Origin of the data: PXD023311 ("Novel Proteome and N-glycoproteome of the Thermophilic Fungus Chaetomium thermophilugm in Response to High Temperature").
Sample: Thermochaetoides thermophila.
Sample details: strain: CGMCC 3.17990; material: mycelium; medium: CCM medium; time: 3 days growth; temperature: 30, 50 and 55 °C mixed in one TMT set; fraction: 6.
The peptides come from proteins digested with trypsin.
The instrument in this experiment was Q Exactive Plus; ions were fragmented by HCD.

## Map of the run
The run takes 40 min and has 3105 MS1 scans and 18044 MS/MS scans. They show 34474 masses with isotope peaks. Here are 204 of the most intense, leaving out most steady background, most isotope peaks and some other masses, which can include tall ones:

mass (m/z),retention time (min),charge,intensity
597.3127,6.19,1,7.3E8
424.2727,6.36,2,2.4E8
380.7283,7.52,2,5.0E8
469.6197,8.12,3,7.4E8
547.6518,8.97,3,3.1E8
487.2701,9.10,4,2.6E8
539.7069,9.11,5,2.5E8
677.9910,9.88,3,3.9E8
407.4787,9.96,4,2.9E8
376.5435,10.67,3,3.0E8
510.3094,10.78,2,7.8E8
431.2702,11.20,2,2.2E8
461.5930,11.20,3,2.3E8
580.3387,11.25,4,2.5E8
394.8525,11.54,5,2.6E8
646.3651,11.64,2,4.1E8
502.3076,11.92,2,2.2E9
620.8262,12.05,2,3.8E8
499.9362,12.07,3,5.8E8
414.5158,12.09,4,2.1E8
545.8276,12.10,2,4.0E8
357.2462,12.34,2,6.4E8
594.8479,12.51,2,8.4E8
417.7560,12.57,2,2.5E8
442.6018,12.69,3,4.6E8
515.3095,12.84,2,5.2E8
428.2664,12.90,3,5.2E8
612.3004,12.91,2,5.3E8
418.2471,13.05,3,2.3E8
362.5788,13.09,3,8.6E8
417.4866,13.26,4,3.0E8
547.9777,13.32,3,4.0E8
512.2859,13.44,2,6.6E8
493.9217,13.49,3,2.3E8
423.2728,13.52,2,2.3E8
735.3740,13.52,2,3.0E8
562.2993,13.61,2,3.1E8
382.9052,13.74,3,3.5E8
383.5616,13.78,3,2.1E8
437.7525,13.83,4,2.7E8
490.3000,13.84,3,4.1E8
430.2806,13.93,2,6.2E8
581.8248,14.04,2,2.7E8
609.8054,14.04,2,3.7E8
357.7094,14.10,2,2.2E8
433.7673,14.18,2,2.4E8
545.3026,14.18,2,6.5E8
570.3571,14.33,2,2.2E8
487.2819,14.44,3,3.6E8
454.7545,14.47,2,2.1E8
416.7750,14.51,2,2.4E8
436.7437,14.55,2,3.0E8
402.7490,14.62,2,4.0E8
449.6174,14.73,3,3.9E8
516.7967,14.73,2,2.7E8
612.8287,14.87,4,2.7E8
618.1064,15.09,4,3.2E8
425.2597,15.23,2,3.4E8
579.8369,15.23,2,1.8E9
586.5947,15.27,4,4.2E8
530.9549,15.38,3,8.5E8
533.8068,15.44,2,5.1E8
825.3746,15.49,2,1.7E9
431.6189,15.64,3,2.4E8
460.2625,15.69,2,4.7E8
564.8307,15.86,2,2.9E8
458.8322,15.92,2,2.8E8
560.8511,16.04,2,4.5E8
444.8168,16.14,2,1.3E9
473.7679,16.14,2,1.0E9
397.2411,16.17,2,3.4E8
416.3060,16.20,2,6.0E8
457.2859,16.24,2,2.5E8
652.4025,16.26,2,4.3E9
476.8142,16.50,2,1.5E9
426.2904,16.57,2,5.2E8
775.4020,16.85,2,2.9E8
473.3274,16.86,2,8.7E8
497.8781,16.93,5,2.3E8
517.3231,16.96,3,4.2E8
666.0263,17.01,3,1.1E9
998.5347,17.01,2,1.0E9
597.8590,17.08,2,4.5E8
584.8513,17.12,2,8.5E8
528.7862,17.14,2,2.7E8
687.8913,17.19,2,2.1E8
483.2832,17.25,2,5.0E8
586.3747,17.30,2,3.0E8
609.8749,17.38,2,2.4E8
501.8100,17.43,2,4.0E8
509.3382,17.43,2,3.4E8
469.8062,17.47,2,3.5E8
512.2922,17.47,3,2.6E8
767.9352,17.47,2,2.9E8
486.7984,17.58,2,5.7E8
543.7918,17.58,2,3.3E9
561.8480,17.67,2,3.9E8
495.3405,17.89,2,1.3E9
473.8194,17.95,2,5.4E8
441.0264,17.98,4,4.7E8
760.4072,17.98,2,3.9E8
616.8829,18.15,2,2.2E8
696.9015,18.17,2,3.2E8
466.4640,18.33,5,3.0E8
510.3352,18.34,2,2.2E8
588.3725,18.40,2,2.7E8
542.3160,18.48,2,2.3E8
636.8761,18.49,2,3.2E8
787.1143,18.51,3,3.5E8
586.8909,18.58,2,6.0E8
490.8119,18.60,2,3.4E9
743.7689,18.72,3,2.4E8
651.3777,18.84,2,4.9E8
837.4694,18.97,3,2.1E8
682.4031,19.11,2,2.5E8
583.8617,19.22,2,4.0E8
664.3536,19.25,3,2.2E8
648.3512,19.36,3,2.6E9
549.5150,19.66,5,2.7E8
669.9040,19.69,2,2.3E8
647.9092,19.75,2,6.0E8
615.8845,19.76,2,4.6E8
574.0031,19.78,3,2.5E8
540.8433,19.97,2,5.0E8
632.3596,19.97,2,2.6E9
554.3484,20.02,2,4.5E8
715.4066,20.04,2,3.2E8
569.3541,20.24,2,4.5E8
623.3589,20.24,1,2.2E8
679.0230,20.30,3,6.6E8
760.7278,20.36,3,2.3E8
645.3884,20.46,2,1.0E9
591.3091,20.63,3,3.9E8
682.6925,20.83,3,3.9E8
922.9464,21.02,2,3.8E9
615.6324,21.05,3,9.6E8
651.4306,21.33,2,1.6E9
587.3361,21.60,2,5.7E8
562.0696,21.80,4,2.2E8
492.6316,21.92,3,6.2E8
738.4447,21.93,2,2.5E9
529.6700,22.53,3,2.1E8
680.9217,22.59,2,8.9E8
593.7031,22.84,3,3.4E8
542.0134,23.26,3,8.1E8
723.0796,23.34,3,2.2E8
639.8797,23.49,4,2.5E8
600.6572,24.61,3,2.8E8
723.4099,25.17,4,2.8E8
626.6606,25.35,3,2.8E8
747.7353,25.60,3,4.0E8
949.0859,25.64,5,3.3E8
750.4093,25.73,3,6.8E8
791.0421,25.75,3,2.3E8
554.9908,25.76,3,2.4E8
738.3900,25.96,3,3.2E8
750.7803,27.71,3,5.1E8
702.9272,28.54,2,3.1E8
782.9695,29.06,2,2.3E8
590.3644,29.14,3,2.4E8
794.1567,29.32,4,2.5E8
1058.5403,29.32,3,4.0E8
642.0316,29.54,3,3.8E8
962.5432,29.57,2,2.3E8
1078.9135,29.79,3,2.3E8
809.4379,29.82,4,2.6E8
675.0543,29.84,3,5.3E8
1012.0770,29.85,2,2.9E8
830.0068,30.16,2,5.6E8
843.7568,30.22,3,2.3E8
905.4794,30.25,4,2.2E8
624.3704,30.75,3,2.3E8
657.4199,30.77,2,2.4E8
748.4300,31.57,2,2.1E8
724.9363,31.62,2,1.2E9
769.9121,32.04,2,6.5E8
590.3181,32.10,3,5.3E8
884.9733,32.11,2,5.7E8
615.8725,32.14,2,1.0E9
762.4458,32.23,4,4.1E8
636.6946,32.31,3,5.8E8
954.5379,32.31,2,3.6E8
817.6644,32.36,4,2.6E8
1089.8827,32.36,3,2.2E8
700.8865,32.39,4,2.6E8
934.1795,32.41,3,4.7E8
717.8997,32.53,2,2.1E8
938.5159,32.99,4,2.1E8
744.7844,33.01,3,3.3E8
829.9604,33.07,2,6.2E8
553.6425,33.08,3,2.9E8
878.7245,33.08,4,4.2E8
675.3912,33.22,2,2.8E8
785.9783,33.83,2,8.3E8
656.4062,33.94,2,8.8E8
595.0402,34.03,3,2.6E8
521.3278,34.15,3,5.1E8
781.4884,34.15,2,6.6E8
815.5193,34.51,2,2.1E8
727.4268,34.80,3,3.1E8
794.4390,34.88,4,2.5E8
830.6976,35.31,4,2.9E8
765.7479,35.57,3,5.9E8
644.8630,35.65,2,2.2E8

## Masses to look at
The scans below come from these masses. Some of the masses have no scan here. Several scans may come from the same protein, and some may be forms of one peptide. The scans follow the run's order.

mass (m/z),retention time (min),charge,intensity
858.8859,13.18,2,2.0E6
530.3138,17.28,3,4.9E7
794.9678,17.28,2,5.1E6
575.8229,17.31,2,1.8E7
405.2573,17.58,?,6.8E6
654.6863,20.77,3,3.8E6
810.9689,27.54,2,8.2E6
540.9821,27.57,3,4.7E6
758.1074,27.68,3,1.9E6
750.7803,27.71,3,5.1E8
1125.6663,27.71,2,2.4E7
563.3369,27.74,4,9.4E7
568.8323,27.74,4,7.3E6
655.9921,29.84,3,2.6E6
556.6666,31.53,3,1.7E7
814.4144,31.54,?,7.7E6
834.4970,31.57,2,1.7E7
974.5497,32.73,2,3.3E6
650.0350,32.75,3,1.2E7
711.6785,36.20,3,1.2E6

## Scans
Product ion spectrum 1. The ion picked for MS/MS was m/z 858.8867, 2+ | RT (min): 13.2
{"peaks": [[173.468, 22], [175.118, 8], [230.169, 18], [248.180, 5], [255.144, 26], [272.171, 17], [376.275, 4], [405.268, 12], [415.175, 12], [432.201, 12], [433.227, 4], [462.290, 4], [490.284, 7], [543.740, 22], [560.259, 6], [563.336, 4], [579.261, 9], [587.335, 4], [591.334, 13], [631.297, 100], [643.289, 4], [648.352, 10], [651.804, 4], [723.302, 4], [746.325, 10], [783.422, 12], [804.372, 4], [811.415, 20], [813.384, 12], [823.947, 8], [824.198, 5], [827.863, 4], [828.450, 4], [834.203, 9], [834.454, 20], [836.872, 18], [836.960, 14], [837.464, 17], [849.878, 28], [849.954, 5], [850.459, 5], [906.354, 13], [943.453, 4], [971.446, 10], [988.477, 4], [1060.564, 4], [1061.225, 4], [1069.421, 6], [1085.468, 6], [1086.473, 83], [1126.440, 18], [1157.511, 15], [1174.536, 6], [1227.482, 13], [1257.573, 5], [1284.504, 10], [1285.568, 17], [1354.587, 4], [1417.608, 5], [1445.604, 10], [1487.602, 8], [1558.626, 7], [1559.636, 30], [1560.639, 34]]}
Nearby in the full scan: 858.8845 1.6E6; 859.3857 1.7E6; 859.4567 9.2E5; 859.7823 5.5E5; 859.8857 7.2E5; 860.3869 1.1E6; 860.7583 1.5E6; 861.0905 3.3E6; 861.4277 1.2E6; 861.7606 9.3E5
Hits: unidentified

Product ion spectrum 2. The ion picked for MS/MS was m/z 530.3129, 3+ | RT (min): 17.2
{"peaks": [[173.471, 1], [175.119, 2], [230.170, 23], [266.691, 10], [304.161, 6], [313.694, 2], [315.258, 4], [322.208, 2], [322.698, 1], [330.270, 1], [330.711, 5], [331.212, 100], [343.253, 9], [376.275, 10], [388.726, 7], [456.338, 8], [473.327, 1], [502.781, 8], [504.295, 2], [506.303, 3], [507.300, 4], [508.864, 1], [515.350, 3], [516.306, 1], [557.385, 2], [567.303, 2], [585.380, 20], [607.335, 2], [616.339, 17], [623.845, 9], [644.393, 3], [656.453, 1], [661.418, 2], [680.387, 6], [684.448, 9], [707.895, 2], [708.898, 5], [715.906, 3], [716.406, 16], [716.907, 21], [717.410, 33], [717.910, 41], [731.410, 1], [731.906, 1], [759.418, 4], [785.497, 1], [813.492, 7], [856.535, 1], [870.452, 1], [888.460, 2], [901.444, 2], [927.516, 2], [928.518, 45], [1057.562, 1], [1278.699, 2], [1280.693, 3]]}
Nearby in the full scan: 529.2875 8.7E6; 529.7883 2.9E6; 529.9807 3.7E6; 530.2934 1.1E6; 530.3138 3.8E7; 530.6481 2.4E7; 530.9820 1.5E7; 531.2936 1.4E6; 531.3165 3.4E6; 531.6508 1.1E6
Hits:
1) (+229.16)-LIEVEDERK(+229.16) (high)
Source protein: 40S ribosomal protein S6 (CTHT_0005340, G0RY43, Chaetomium thermophilum)
Ion assignments: y3^2 = 331.212, b6 = 928.518, cleaved tag = 230.170, b3 = 585.380, y1 = 376.275, y2^2 = 266.691, b4 = 684.448, y8^2 = 623.845, b1 = 343.253, b2 = 456.338, y6^2 = 502.781, y4^2 = 388.726, b5 = 813.492, y4-NH3 = 759.418, a1 = 315.258, y2-NH3 = 515.350, y3-NH3 = 644.393, y5-NH3 = 888.460, y3-H2O^2 = 322.208, y7^2 = 567.303, b8^2 = 607.335, a3 = 557.385, y3 = 661.418, b7 = 1057.562, a4 = 656.453, y3-NH3^2 = 322.698, a5 = 785.497

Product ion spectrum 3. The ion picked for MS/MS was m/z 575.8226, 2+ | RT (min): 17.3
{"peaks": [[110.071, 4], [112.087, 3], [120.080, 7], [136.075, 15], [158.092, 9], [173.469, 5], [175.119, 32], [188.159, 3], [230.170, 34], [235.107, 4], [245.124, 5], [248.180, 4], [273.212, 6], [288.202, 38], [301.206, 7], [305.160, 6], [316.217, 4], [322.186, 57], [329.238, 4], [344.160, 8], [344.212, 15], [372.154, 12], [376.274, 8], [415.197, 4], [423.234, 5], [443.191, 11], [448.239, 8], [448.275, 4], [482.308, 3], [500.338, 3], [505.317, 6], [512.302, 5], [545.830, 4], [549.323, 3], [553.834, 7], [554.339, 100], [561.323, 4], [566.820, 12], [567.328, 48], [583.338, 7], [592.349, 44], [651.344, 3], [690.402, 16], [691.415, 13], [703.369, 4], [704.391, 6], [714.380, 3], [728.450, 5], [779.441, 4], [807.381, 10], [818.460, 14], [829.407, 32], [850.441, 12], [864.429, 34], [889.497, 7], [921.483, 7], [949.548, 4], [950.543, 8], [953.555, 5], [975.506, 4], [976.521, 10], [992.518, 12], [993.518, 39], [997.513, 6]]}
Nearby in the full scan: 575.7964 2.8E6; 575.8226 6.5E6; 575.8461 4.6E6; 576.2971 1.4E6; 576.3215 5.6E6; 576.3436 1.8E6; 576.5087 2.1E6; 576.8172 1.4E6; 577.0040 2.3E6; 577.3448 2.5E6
Hits:
1) (+229.16)-AFEIQASR (high)
Source protein: GB1/RHD3-type G domain-containing protein (SEY1, G0RYQ1, Chaetomium thermophilum)
Ion assignments: cleaved tag = 230.170, y1 = 175.119, b4 = 690.402, b5 = 818.460, y7 = 850.441, parent-H2O^2 = 566.820, b7 = 976.521, y1-NH3 = 158.092, b1 = 301.206, imm F = 120.080, b6 = 889.497, a1 = 273.212, y2-NH3 = 245.124, b2 = 448.275, y6 = 703.369, imm R-NH3 = 112.087, a3 = 549.323
Probably mixed in: (+229.16)-NPAAMDFR (2+, m/z 575.80): y2 = 322.186, b3 = 512.302, b4 = 583.338, b5 = 714.380, y7 = 807.381, b6 = 829.407

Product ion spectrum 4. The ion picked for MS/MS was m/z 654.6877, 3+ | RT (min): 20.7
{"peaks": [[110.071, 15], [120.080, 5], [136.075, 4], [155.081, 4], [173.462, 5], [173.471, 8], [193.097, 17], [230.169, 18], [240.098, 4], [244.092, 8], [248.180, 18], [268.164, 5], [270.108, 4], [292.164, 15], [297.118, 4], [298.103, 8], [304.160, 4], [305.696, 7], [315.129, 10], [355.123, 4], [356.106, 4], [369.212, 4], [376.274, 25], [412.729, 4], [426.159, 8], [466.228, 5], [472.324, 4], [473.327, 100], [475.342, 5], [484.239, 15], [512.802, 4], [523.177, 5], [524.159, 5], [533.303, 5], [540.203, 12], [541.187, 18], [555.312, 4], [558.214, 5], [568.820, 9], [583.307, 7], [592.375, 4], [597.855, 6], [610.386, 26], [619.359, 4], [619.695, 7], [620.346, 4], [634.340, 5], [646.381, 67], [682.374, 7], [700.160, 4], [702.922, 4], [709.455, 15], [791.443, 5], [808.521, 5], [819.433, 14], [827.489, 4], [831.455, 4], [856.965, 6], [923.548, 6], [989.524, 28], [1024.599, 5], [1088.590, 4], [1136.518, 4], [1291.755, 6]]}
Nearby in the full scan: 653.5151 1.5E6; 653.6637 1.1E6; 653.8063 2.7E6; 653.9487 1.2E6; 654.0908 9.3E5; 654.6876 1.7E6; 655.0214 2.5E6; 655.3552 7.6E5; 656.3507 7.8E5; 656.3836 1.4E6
Hits:
1) QGEQDIPGLTDVVHPK(+229.16) (high)
Source protein: 40S ribosomal protein S6 (CTHT_0005340, G0RY43, Chaetomium thermophilum)
Ion assignments: y2 = 473.327, y10^2 = 646.381, y3 = 610.386, y1 = 376.274, b5-NH3 = 541.187, cleaved tag = 230.169, int. PGLTD = 484.239, y4 = 709.455, imm H = 110.071, b5-H2O = 540.203, b3 = 315.129, int. QD = 244.092, b4-NH3 = 426.159, b3-NH3 = 298.103, y3^2 = 305.696, int. PGLTDV = 583.307, y9^2 = 597.855, y10 = 1291.755, y6 = 923.548, y5 = 808.521, b5 = 558.214, y7 = 1024.599, int. IPG = 268.164, b3-H2O = 297.118, int. PGLT = 369.212, int. PG = 155.081, y11^2 = 702.922, y7^2 = 512.802, y3-H2O = 592.375, b11-H2O = 1136.518

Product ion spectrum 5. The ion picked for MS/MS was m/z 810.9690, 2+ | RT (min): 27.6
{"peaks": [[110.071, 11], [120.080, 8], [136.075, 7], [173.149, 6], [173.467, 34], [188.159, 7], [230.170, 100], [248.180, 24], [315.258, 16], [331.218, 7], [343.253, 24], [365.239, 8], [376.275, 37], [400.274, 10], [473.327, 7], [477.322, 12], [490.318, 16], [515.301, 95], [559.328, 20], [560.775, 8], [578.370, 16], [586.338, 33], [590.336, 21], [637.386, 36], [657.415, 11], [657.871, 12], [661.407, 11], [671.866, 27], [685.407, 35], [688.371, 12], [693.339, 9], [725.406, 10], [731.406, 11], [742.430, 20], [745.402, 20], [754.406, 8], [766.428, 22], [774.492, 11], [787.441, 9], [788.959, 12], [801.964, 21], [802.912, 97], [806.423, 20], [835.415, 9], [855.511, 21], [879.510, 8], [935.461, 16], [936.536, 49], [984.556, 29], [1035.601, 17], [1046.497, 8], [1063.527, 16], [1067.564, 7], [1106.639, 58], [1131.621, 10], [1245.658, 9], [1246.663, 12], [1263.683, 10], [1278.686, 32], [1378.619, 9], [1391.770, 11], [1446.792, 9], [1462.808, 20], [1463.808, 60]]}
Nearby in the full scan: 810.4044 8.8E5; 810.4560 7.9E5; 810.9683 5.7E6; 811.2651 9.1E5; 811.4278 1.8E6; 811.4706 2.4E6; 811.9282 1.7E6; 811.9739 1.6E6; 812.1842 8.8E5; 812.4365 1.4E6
Hits:
1) (+229.16)-LGDAVGLEFNK(+229.16) (high)
Source protein: GB1/RHD3-type G domain-containing protein (SEY1, G0RYQ1, Chaetomium thermophilum)
Ion assignments: cleaved tag = 230.170, b3 = 515.301, y8 = 1106.639, y6 = 936.536, y1 = 376.275, y3 = 637.386, b5 = 685.407, b4 = 586.338, y10 = 1278.686, b8 = 984.556, b1 = 343.253, y4 = 766.428, b7 = 855.511, parent-H2O^2 = 801.964, b6 = 742.430, y7 = 1035.601, a1 = 315.258, y2 = 490.318, b10 M+1 = 1246.663, a5 = 657.415, b9 = 1131.621, b2 = 400.274, b10 = 1245.658, y5 = 879.510, imm F = 120.080

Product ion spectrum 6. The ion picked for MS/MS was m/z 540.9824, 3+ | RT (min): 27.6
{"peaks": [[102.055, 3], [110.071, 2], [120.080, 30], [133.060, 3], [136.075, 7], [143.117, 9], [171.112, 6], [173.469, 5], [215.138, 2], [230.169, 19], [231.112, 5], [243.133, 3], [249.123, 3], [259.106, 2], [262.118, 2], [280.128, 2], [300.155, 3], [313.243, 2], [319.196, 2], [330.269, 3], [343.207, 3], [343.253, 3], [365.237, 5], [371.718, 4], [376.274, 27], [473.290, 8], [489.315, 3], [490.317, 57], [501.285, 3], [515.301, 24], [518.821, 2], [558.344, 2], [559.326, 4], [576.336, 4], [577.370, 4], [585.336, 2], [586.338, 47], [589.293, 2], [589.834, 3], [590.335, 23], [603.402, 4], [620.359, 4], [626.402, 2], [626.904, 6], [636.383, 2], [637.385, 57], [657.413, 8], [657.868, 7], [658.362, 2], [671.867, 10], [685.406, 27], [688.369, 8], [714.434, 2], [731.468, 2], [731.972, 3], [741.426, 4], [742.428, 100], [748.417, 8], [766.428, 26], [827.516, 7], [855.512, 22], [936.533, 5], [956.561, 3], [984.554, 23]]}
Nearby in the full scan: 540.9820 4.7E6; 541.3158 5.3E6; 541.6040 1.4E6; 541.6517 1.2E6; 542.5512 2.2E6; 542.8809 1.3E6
The same neutral mass as scan 5, at another charge and at about the same time. Shared peaks include that scan's b6, b7, b8, y1, y2, y3, y4 and y6.
Hits:
1) (+229.16)-LGDAVGLEFNK(+229.16) (high)
Source protein: GB1/RHD3-type G domain-containing protein (SEY1, G0RYQ1, Chaetomium thermophilum)
Ion assignments: b6 = 742.428, y3 = 637.385, y2 = 490.317, b4 = 586.338, imm F = 120.080, y1 = 376.274, b5 = 685.406, y4 = 766.428, b3 = 515.301, b8 = 984.554, b7 = 855.512, cleaved tag = 230.169, int. AV-CO = 143.117, y2-NH3 = 473.290, a5 = 657.413, y4-H2O = 748.417, a7 = 827.516, int. AV = 171.112, y6 = 936.533, y3-NH3 = 620.359, a8 = 956.561, b1 = 343.253, int. GLE = 300.155, int. LE = 243.133, imm E = 102.055, a4 = 558.344, int. LE-CO = 215.138, y3^2 = 319.196, int. FN = 262.118, a6 = 714.434

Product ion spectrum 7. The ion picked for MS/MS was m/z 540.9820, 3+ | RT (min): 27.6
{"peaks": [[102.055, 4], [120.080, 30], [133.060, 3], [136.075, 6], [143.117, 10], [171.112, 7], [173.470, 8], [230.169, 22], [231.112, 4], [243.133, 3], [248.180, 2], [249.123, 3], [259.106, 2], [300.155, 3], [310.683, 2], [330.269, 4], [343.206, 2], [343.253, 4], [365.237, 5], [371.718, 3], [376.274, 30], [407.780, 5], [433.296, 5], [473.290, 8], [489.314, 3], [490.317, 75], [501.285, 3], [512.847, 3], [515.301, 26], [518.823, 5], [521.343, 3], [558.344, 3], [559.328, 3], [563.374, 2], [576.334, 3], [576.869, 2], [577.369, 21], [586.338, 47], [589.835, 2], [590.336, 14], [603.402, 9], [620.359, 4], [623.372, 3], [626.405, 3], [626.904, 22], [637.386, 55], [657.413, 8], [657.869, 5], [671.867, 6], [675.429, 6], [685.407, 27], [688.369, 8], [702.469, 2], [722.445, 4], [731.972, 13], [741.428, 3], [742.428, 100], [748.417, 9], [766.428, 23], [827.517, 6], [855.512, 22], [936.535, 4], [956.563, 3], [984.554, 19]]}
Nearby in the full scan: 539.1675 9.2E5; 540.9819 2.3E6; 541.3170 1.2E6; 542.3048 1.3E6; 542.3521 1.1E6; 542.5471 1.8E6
The same neutral mass as scan 5, in a different charge state and at about the same time. Shared peaks include that scan's b6, b7, b8, y1, y2, y3, y4 and y6.
Hits:
1) (+229.16)-LGDAVGLEFNK(+229.16) (high)
Source protein: GB1/RHD3-type G domain-containing protein (SEY1, G0RYQ1, Chaetomium thermophilum)
Ion assignments: b6 = 742.428, y2 = 490.317, y3 = 637.386, b4 = 586.338, y1 = 376.274, imm F = 120.080, b5 = 685.407, b3 = 515.301, y4 = 766.428, cleaved tag = 230.169, b7 = 855.512, b8 = 984.554, int. AV-CO = 143.117, y4-H2O = 748.417, y2-NH3 = 473.290, a5 = 657.413, int. AV = 171.112, a7 = 827.517, y6 = 936.535, y3-NH3 = 620.359, b1 = 343.253, imm E = 102.055, a4 = 558.344, int. LE = 243.133, int. GLE = 300.155, a8 = 956.563, y3-NH3^2 = 310.683

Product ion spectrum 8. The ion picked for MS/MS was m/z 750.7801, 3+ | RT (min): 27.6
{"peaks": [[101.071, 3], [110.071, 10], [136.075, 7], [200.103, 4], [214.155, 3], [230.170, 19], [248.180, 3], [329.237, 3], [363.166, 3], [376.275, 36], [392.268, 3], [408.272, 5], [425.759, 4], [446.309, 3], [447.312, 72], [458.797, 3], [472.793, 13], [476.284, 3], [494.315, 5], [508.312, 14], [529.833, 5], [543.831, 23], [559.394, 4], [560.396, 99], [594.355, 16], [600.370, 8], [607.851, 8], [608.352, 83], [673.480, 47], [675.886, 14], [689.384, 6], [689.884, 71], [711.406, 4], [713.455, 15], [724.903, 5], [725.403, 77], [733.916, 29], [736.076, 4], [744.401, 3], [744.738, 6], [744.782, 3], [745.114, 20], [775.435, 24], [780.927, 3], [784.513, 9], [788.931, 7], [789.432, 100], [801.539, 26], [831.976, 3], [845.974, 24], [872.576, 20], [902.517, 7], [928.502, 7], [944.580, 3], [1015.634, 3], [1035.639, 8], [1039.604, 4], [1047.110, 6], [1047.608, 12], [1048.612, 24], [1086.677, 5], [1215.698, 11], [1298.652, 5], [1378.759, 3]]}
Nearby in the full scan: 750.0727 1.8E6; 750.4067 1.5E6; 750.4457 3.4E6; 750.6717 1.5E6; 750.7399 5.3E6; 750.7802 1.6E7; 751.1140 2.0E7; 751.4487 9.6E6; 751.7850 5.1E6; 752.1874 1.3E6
Hits:
1) (+229.16)-VK(+229.16)EEAAEYAQILAK(+229.16) (high)
Source protein: 40S ribosomal protein S6 (CTHT_0005340, G0RY43, Chaetomium thermophilum)
Ion assignments: b10^2 = 789.432, y3 = 560.396, b7^2 = 608.352, b9^2 = 725.403, y2 = 447.312, b8^2 = 689.884, y4 = 673.480, y1 = 376.275, y5 = 801.539, b11^2 = 845.974, b6^2 = 543.831, y6 = 872.576, cleaved tag = 230.170, b5^2 = 508.312, b4^2 = 472.793, b7 = 1215.698, y5-NH3 = 784.513, y7 = 1035.639, b12^2 = 902.517, imm Y = 136.075, b3^2 = 408.272, int. AQ = 200.103, b1 = 329.237, int. YAQ = 363.166, b8 = 1378.759, b4 = 944.580, imm Q = 101.071, parent-H2O^3 = 744.782

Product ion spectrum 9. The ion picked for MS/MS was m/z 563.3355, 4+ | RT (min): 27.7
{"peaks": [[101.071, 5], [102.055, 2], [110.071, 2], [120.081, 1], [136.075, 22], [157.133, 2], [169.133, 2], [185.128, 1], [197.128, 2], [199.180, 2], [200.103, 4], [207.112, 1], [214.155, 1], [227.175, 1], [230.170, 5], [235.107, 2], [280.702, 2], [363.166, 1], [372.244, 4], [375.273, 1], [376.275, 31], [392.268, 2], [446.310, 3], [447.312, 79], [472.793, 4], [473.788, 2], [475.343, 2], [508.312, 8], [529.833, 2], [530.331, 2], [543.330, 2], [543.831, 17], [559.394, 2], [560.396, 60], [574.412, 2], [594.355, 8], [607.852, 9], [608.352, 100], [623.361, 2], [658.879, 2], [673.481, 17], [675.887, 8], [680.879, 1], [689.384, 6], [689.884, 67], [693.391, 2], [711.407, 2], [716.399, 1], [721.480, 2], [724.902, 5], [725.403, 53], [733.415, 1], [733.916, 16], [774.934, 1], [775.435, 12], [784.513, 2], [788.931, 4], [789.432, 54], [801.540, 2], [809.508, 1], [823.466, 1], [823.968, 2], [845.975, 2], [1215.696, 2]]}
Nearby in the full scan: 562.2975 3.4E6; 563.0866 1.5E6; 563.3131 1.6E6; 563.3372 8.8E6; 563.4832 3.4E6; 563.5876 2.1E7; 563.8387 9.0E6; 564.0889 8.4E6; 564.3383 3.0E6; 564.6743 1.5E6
Same neutral mass as scan 8, in a different charge state and at about the same time. Shared peaks include that scan's b9^2, b10^2, b11^2, y1, y2, y3, y4 and y5.
Hits:
1) (+229.16)-VK(+229.16)EEAAEYAQILAK(+229.16) (high)
Source protein: 40S ribosomal protein S6 (CTHT_0005340, G0RY43, Chaetomium thermophilum)
Ion assignments: b7^2 = 608.352, y2 = 447.312, b8^2 = 689.884, y3 = 560.396, b10^2 = 789.432, b9^2 = 725.403, y1 = 376.275, imm Y = 136.075, y4 = 673.481, b6^2 = 543.831, b5^2 = 508.312, cleaved tag = 230.170, imm Q = 101.071, int. AQ = 200.103, b4^2 = 472.793, y5-NH3 = 784.513, int. IL-CO = 199.180, y3^2 = 280.702, y5 = 801.540, b11^2 = 845.975, imm E = 102.055, int. LA-CO = 157.133, int. YA = 235.107, b7 = 1215.696, b8-H2O^2 = 680.879, b9-H2O^2 = 716.399, int. IL = 227.175, int. LA = 185.128, int. YAQ = 363.166, int. YA-CO = 207.112

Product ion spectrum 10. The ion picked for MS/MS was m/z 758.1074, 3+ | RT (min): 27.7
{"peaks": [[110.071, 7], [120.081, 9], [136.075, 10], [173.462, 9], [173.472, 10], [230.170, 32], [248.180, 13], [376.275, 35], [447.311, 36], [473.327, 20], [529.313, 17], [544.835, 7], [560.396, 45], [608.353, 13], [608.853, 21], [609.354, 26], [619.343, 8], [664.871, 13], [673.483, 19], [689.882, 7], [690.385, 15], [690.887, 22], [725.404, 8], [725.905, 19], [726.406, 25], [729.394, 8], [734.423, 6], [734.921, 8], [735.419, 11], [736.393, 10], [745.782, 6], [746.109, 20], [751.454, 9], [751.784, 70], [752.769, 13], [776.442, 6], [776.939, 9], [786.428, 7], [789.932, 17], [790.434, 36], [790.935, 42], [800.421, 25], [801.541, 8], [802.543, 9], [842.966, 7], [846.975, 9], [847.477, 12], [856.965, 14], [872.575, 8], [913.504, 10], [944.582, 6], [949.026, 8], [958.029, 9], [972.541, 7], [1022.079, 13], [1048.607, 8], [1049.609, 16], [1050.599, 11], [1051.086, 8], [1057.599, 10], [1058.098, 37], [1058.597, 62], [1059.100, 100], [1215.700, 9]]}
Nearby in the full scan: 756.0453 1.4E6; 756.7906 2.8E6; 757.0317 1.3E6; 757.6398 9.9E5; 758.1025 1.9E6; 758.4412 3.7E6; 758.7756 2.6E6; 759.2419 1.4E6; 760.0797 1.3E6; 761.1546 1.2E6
Hits: unassigned

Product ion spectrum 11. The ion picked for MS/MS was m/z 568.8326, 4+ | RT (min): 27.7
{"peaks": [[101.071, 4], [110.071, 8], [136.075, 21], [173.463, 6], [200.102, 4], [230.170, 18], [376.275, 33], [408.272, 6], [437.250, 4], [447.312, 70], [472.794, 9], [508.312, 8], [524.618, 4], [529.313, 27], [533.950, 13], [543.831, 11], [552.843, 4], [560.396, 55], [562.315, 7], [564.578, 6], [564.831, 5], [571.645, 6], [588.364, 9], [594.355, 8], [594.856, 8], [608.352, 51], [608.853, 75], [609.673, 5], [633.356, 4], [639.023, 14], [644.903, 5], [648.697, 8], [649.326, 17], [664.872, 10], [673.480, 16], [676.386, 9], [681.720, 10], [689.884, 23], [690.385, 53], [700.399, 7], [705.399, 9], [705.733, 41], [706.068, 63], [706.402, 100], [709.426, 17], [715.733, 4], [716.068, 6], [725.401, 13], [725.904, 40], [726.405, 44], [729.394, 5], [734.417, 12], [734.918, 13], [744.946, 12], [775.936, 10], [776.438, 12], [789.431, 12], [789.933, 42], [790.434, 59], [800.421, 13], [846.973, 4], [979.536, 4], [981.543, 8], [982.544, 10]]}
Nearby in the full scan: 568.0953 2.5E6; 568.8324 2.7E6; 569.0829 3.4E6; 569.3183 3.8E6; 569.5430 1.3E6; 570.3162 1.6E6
Hits: unassigned

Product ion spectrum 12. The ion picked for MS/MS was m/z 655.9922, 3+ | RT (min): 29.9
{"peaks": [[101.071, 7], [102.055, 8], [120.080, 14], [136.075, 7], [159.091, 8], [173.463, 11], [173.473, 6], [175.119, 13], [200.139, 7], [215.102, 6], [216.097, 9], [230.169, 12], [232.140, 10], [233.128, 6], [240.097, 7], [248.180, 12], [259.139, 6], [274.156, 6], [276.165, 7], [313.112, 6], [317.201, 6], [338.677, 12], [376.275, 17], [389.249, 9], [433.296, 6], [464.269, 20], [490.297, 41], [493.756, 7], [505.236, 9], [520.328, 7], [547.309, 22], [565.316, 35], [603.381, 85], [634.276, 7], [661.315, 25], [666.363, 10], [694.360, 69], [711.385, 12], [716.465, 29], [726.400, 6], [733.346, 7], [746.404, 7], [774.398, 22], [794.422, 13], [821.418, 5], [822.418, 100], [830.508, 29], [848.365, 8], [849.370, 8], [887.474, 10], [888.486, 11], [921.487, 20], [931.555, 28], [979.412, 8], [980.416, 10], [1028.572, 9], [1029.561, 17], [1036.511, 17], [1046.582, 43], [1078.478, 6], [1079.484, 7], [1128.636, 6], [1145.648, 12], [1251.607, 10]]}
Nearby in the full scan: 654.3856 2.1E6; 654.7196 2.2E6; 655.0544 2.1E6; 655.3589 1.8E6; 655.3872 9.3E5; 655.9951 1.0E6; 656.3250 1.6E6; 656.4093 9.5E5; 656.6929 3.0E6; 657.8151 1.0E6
Hits:
1) (+229.16)-MADNILVMDVEGTDGR at M+1 (fairly high)
Source protein: GB1/RHD3-type G domain-containing protein (SEY1, G0RYQ1, Chaetomium thermophilum)
Ion assignments: b4 = 661.315, b5 = 774.398, y1 = 175.119, cleaved tag = 230.169, y2 = 232.140, y9 M+1 = 980.416, b6 = 887.474, y5 = 505.236, y4-NH3^2 = 216.097, imm E = 102.055, y8 M+1 = 849.370, y9 = 979.412, y8 = 848.365, y10 M+1 = 1079.484, y6 = 634.276, y7 = 733.346, a5 = 746.404, y10 = 1078.478

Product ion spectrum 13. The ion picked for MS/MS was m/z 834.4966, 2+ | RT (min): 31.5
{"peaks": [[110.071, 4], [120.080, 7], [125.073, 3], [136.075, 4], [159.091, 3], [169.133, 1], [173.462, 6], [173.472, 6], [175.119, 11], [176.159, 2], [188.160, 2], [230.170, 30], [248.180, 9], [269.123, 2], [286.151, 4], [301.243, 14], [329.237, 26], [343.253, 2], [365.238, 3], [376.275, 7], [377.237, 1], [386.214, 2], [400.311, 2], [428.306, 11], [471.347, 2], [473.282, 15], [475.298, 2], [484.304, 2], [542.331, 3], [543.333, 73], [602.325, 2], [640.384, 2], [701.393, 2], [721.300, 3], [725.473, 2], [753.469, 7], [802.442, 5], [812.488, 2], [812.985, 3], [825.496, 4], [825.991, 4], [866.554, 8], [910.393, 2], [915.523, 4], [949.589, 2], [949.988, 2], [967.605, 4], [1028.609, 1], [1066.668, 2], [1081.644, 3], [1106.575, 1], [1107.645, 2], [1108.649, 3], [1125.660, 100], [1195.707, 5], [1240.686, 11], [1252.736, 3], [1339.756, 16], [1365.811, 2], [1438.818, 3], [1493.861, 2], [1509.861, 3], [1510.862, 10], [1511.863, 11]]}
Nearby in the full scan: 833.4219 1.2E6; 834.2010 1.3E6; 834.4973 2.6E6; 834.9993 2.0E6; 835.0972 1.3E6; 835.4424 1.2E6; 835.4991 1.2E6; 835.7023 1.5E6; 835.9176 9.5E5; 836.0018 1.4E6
Hits:
1) (+229.16)-VVDPLLTVEGLQR (high)
Source protein: MYND-type domain-containing protein (CTHT_0018760, G0S2W8, Chaetomium thermophilum)
Ion assignments: y10 = 1125.660, b3 = 543.333, cleaved tag = 230.170, b1 = 329.237, y12 = 1339.756, y4 = 473.282, a1 = 301.243, y11 = 1240.686, b2 = 428.306, y1 = 175.119, b6 = 866.554, b5 = 753.469, y7 = 802.442, b9 = 1195.707, parent-NH3^2 = 825.991, b7 = 967.605, y8 = 915.523, y2-NH3 = 286.151, parent-H2O^2 = 825.496, b10 = 1252.736, b8 = 1066.668, b7-H2O = 949.589, b4 = 640.384, a2 = 400.311, a5 = 725.473, y10-H2O = 1107.645, y6 = 701.393, b11 = 1365.811, y5 = 602.325, b12 = 1493.861, y9 = 1028.609

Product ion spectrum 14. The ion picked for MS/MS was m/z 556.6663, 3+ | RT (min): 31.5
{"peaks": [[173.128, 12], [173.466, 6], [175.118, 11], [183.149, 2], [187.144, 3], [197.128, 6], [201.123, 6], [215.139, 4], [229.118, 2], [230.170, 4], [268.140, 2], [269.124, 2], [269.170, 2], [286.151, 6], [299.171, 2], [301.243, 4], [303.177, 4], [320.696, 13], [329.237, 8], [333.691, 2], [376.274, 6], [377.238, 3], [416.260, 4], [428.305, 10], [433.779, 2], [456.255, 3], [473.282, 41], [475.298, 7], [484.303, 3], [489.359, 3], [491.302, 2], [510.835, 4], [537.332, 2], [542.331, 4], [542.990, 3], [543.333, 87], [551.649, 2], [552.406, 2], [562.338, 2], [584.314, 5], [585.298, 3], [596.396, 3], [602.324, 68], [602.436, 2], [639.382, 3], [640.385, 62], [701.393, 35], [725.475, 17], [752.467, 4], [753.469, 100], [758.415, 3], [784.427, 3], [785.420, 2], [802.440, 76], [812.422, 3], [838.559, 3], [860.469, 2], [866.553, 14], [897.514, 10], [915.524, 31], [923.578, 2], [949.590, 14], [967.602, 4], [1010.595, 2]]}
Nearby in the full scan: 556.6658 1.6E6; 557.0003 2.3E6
Same neutral mass as scan 13, at another charge and at about the same time. Shared peaks include scan 13's b6, b7, y1, y4, y5, y6, y7 and y8.
Hits:
1) (+229.16)-VVDPLLTVEGLQR (high)
Source protein: MYND-type domain-containing protein (CTHT_0018760, G0S2W8, Chaetomium thermophilum)
Ion assignments: b5 = 753.469, b3 = 543.333, y7 = 802.440, y5 = 602.324, b4 = 640.385, y4 = 473.282, y6 = 701.393, y8 = 915.524, a5 = 725.475, b7-H2O = 949.590, b6 = 866.553, int. TV-CO = 173.128, y1 = 175.118, y8-H2O = 897.514, b2 = 428.305, b1 = 329.237, int. TV = 201.123, int. LT-H2O = 197.128, y2-NH3 = 286.151, y5-H2O = 584.314, b7 = 967.602, cleaved tag = 230.170, y2 = 303.177, a1 = 301.243, y3 = 416.260, int. LT = 215.139, y7-H2O = 784.427, y4-NH3 = 456.255, y5-NH3 = 585.298, a6 = 838.559, int. LT-CO = 187.144, y7-NH3 = 785.420, y9-H2O = 1010.595, int. VE = 229.118, int. GLQ = 299.171

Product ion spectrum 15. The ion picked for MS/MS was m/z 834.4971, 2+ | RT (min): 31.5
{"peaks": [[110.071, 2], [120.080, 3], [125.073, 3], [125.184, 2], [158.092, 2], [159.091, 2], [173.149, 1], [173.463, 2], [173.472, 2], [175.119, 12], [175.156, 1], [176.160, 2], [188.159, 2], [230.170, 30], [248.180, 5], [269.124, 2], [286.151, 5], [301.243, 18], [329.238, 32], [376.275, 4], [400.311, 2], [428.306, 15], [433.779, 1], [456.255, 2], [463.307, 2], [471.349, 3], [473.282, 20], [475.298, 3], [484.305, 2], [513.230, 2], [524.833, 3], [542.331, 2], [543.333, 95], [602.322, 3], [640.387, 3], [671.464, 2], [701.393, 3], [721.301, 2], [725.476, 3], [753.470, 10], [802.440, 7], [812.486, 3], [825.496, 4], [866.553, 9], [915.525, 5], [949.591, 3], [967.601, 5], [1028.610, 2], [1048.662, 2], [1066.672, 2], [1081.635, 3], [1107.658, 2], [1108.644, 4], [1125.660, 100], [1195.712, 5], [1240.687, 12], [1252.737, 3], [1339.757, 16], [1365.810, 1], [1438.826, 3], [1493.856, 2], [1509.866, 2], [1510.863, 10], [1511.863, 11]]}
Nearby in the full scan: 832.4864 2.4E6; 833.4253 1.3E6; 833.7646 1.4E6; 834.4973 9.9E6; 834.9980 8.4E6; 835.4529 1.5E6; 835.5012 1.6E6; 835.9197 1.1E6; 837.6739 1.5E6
The same precursor as scan 13 and at about the same time. Recurring here: that scan's y5, y6, y7, y8, y9, y10, y11 and y12.
Hits:
1) (+229.16)-VVDPLLTVEGLQR (high)
Source protein: MYND-type domain-containing protein (CTHT_0018760, G0S2W8, Chaetomium thermophilum)
Ion assignments: y10 = 1125.660, b3 = 543.333, b1 = 329.238, cleaved tag = 230.170, y4 = 473.282, a1 = 301.243, y12 = 1339.757, b2 = 428.306, y11 = 1240.687, y1 = 175.119, b5 = 753.470, b6 = 866.553, y7 = 802.440, y8 = 915.525, b7 = 967.601, b9 = 1195.712, y2-NH3 = 286.151, parent-H2O^2 = 825.496, y10-NH3 = 1108.644, b7-H2O = 949.591, y6 = 701.393, b10 = 1252.737, a5 = 725.476, b4 = 640.387, y5 = 602.322, a2 = 400.311, y9 = 1028.610, y1-NH3 = 158.092, y10-H2O = 1107.658, b8-H2O = 1048.662, y4-NH3 = 456.255, b8 = 1066.672, b11 = 1365.810

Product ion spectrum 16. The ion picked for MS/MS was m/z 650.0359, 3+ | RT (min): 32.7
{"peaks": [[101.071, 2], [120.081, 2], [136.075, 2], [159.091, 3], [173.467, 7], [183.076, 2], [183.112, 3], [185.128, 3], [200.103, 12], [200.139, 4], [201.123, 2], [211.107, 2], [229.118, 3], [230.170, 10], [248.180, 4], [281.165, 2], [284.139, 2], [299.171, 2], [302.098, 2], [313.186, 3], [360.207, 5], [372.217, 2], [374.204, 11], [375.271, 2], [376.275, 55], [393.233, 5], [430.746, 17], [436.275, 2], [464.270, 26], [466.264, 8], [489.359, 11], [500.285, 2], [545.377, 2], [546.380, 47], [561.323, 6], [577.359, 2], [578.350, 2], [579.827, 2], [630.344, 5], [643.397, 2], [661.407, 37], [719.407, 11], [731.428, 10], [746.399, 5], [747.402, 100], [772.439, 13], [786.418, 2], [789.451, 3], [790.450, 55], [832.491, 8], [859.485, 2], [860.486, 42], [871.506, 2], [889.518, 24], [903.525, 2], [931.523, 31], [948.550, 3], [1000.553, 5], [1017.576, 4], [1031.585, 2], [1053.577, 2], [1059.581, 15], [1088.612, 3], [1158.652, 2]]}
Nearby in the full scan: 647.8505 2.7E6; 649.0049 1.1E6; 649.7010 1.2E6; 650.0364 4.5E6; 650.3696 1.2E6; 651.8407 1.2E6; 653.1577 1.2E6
Hits:
1) (+229.16)-YAPWLAQVEDGIK(+229.16) (high)
Source protein: Putative sequence-specific DNA binding protein (CTHT_0052830, G0SDS6, Chaetomium thermophilum)
Ion assignments: b4 = 747.402, y5 = 790.450, y1 = 376.275, y3 = 546.380, b5 = 860.486, y4 = 661.407, b6 = 931.523, b2 = 464.270, y6 = 889.518, b7 = 1059.581, y5-H2O = 772.439, int. AQ = 200.103, a4 = 719.407, y2 = 489.359, cleaved tag = 230.170, a5 = 832.491, b3 = 561.323, b1 = 393.233, y7-NH3 = 1000.553, y7 = 1017.576, imm W = 159.091, int. LA = 185.128, int. VE = 229.118, int. LAQ = 313.186, y8 = 1088.612, imm Y = 136.075, int. VE-CO = 201.123, y7-H2O^2 = 500.285, a2 = 436.275, int. PW = 284.139, a7 = 1031.585, y6-H2O = 871.506, y4-H2O = 643.397, int. EDG = 302.098, int. VE-H2O = 211.107, a6 = 903.525, imm Q = 101.071, int. AQV = 299.171, b8 = 1158.652

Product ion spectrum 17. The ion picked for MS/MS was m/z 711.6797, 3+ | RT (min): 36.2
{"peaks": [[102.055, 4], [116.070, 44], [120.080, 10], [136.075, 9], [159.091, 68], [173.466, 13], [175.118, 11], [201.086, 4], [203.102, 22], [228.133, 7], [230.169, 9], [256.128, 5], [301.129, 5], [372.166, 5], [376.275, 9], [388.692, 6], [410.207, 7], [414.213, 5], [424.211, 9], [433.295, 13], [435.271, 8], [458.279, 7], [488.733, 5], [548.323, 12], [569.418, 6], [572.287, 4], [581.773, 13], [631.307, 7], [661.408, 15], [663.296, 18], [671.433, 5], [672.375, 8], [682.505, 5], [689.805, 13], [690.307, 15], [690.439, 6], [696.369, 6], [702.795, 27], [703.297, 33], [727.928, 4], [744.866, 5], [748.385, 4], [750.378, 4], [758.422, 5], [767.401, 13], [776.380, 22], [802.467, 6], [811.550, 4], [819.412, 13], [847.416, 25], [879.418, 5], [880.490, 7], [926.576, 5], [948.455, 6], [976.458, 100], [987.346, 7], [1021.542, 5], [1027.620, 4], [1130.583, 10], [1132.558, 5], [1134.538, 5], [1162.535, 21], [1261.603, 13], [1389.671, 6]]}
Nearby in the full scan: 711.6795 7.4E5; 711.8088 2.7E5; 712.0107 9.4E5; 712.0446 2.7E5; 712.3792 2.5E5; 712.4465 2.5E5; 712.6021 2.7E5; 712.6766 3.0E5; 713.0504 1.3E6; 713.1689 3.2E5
Hits:
1) (+229.16)-EGSC(+57.02)LAEWVQVAGGWASP (high)
Source protein: Alpha-1,2-mannosyltransferase-like protein (CTHT_0072470, G0SFX3, Chaetomium thermophilum)
Ion assignments: b7 = 976.458, imm W = 159.091, y1 = 116.070, b6 = 847.416, b5 = 776.380, y2 = 203.102, b8 = 1162.535, b4 = 663.296, b9 = 1261.603, cleaved tag = 230.169, int. VQ = 228.133, b10 = 1389.671, a8 = 1134.538, y3-H2O = 256.128, int. AGGW = 372.166, int. GGW = 301.129, int. WVQ = 414.213, imm E = 102.055, a5 = 748.385, int. AE = 201.086

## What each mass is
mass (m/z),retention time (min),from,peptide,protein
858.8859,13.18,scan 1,not assigned,-
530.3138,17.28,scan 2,(+229.16)-LIEVEDERK(+229.16),40S ribosomal protein S6 (G0RY43)
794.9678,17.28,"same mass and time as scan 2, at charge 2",(+229.16)-LIEVEDERK(+229.16),40S ribosomal protein S6 (G0RY43)
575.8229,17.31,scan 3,(+229.16)-AFEIQASR,SEY1
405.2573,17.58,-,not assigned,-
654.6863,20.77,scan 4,QGEQDIPGLTDVVHPK(+229.16),40S ribosomal protein S6 (G0RY43)
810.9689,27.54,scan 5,(+229.16)-LGDAVGLEFNK(+229.16),SEY1
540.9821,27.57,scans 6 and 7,(+229.16)-LGDAVGLEFNK(+229.16),SEY1
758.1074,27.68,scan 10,not assigned,-
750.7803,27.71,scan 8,(+229.16)-VK(+229.16)EEAAEYAQILAK(+229.16),40S ribosomal protein S6 (G0RY43)
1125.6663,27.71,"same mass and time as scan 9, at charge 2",(+229.16)-VK(+229.16)EEAAEYAQILAK(+229.16),40S ribosomal protein S6 (G0RY43)
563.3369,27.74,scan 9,(+229.16)-VK(+229.16)EEAAEYAQILAK(+229.16),40S ribosomal protein S6 (G0RY43)
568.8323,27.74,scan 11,not assigned,-
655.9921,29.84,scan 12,(+229.16)-MADNILVMDVEGTDGR at M+1,SEY1
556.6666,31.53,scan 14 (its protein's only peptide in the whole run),(+229.16)-VVDPLLTVEGLQR,MYND-type domain-containing protein (G0S2W8) (rests on one peptide)
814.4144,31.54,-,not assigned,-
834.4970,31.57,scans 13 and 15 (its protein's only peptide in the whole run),(+229.16)-VVDPLLTVEGLQR,MYND-type domain-containing protein (G0S2W8) (rests on one peptide)
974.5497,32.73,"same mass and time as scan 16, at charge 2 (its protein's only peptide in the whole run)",(+229.16)-YAPWLAQVEDGIK(+229.16),Putative sequence-specific DNA binding protein (G0SDS6) (rests on one peptide)
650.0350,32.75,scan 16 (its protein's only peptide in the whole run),(+229.16)-YAPWLAQVEDGIK(+229.16),Putative sequence-specific DNA binding protein (G0SDS6) (rests on one peptide)
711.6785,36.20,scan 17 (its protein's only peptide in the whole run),(+229.16)-EGSC(+57.02)LAEWVQVAGGWASP,"Alpha-1,2-mannosyltransferase-like protein (G0SFX3) (rests on one peptide)"

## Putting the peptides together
- Scans 2, 4, 8 and 9: 3 peptides of 40S ribosomal protein S6 (CTHT_0005340, G0RY43, Chaetomium thermophilum). These scans cover residues 15-23, 116-131 and 204-217 of its 239 residues.
- Scans 3, 5, 6, 7 and 12: 3 peptides of GB1/RHD3-type G domain-containing protein (SEY1, G0RYQ1, Chaetomium thermophilum). These scans cover residues 107-122, 374-381 and 511-521 of its 859 residues.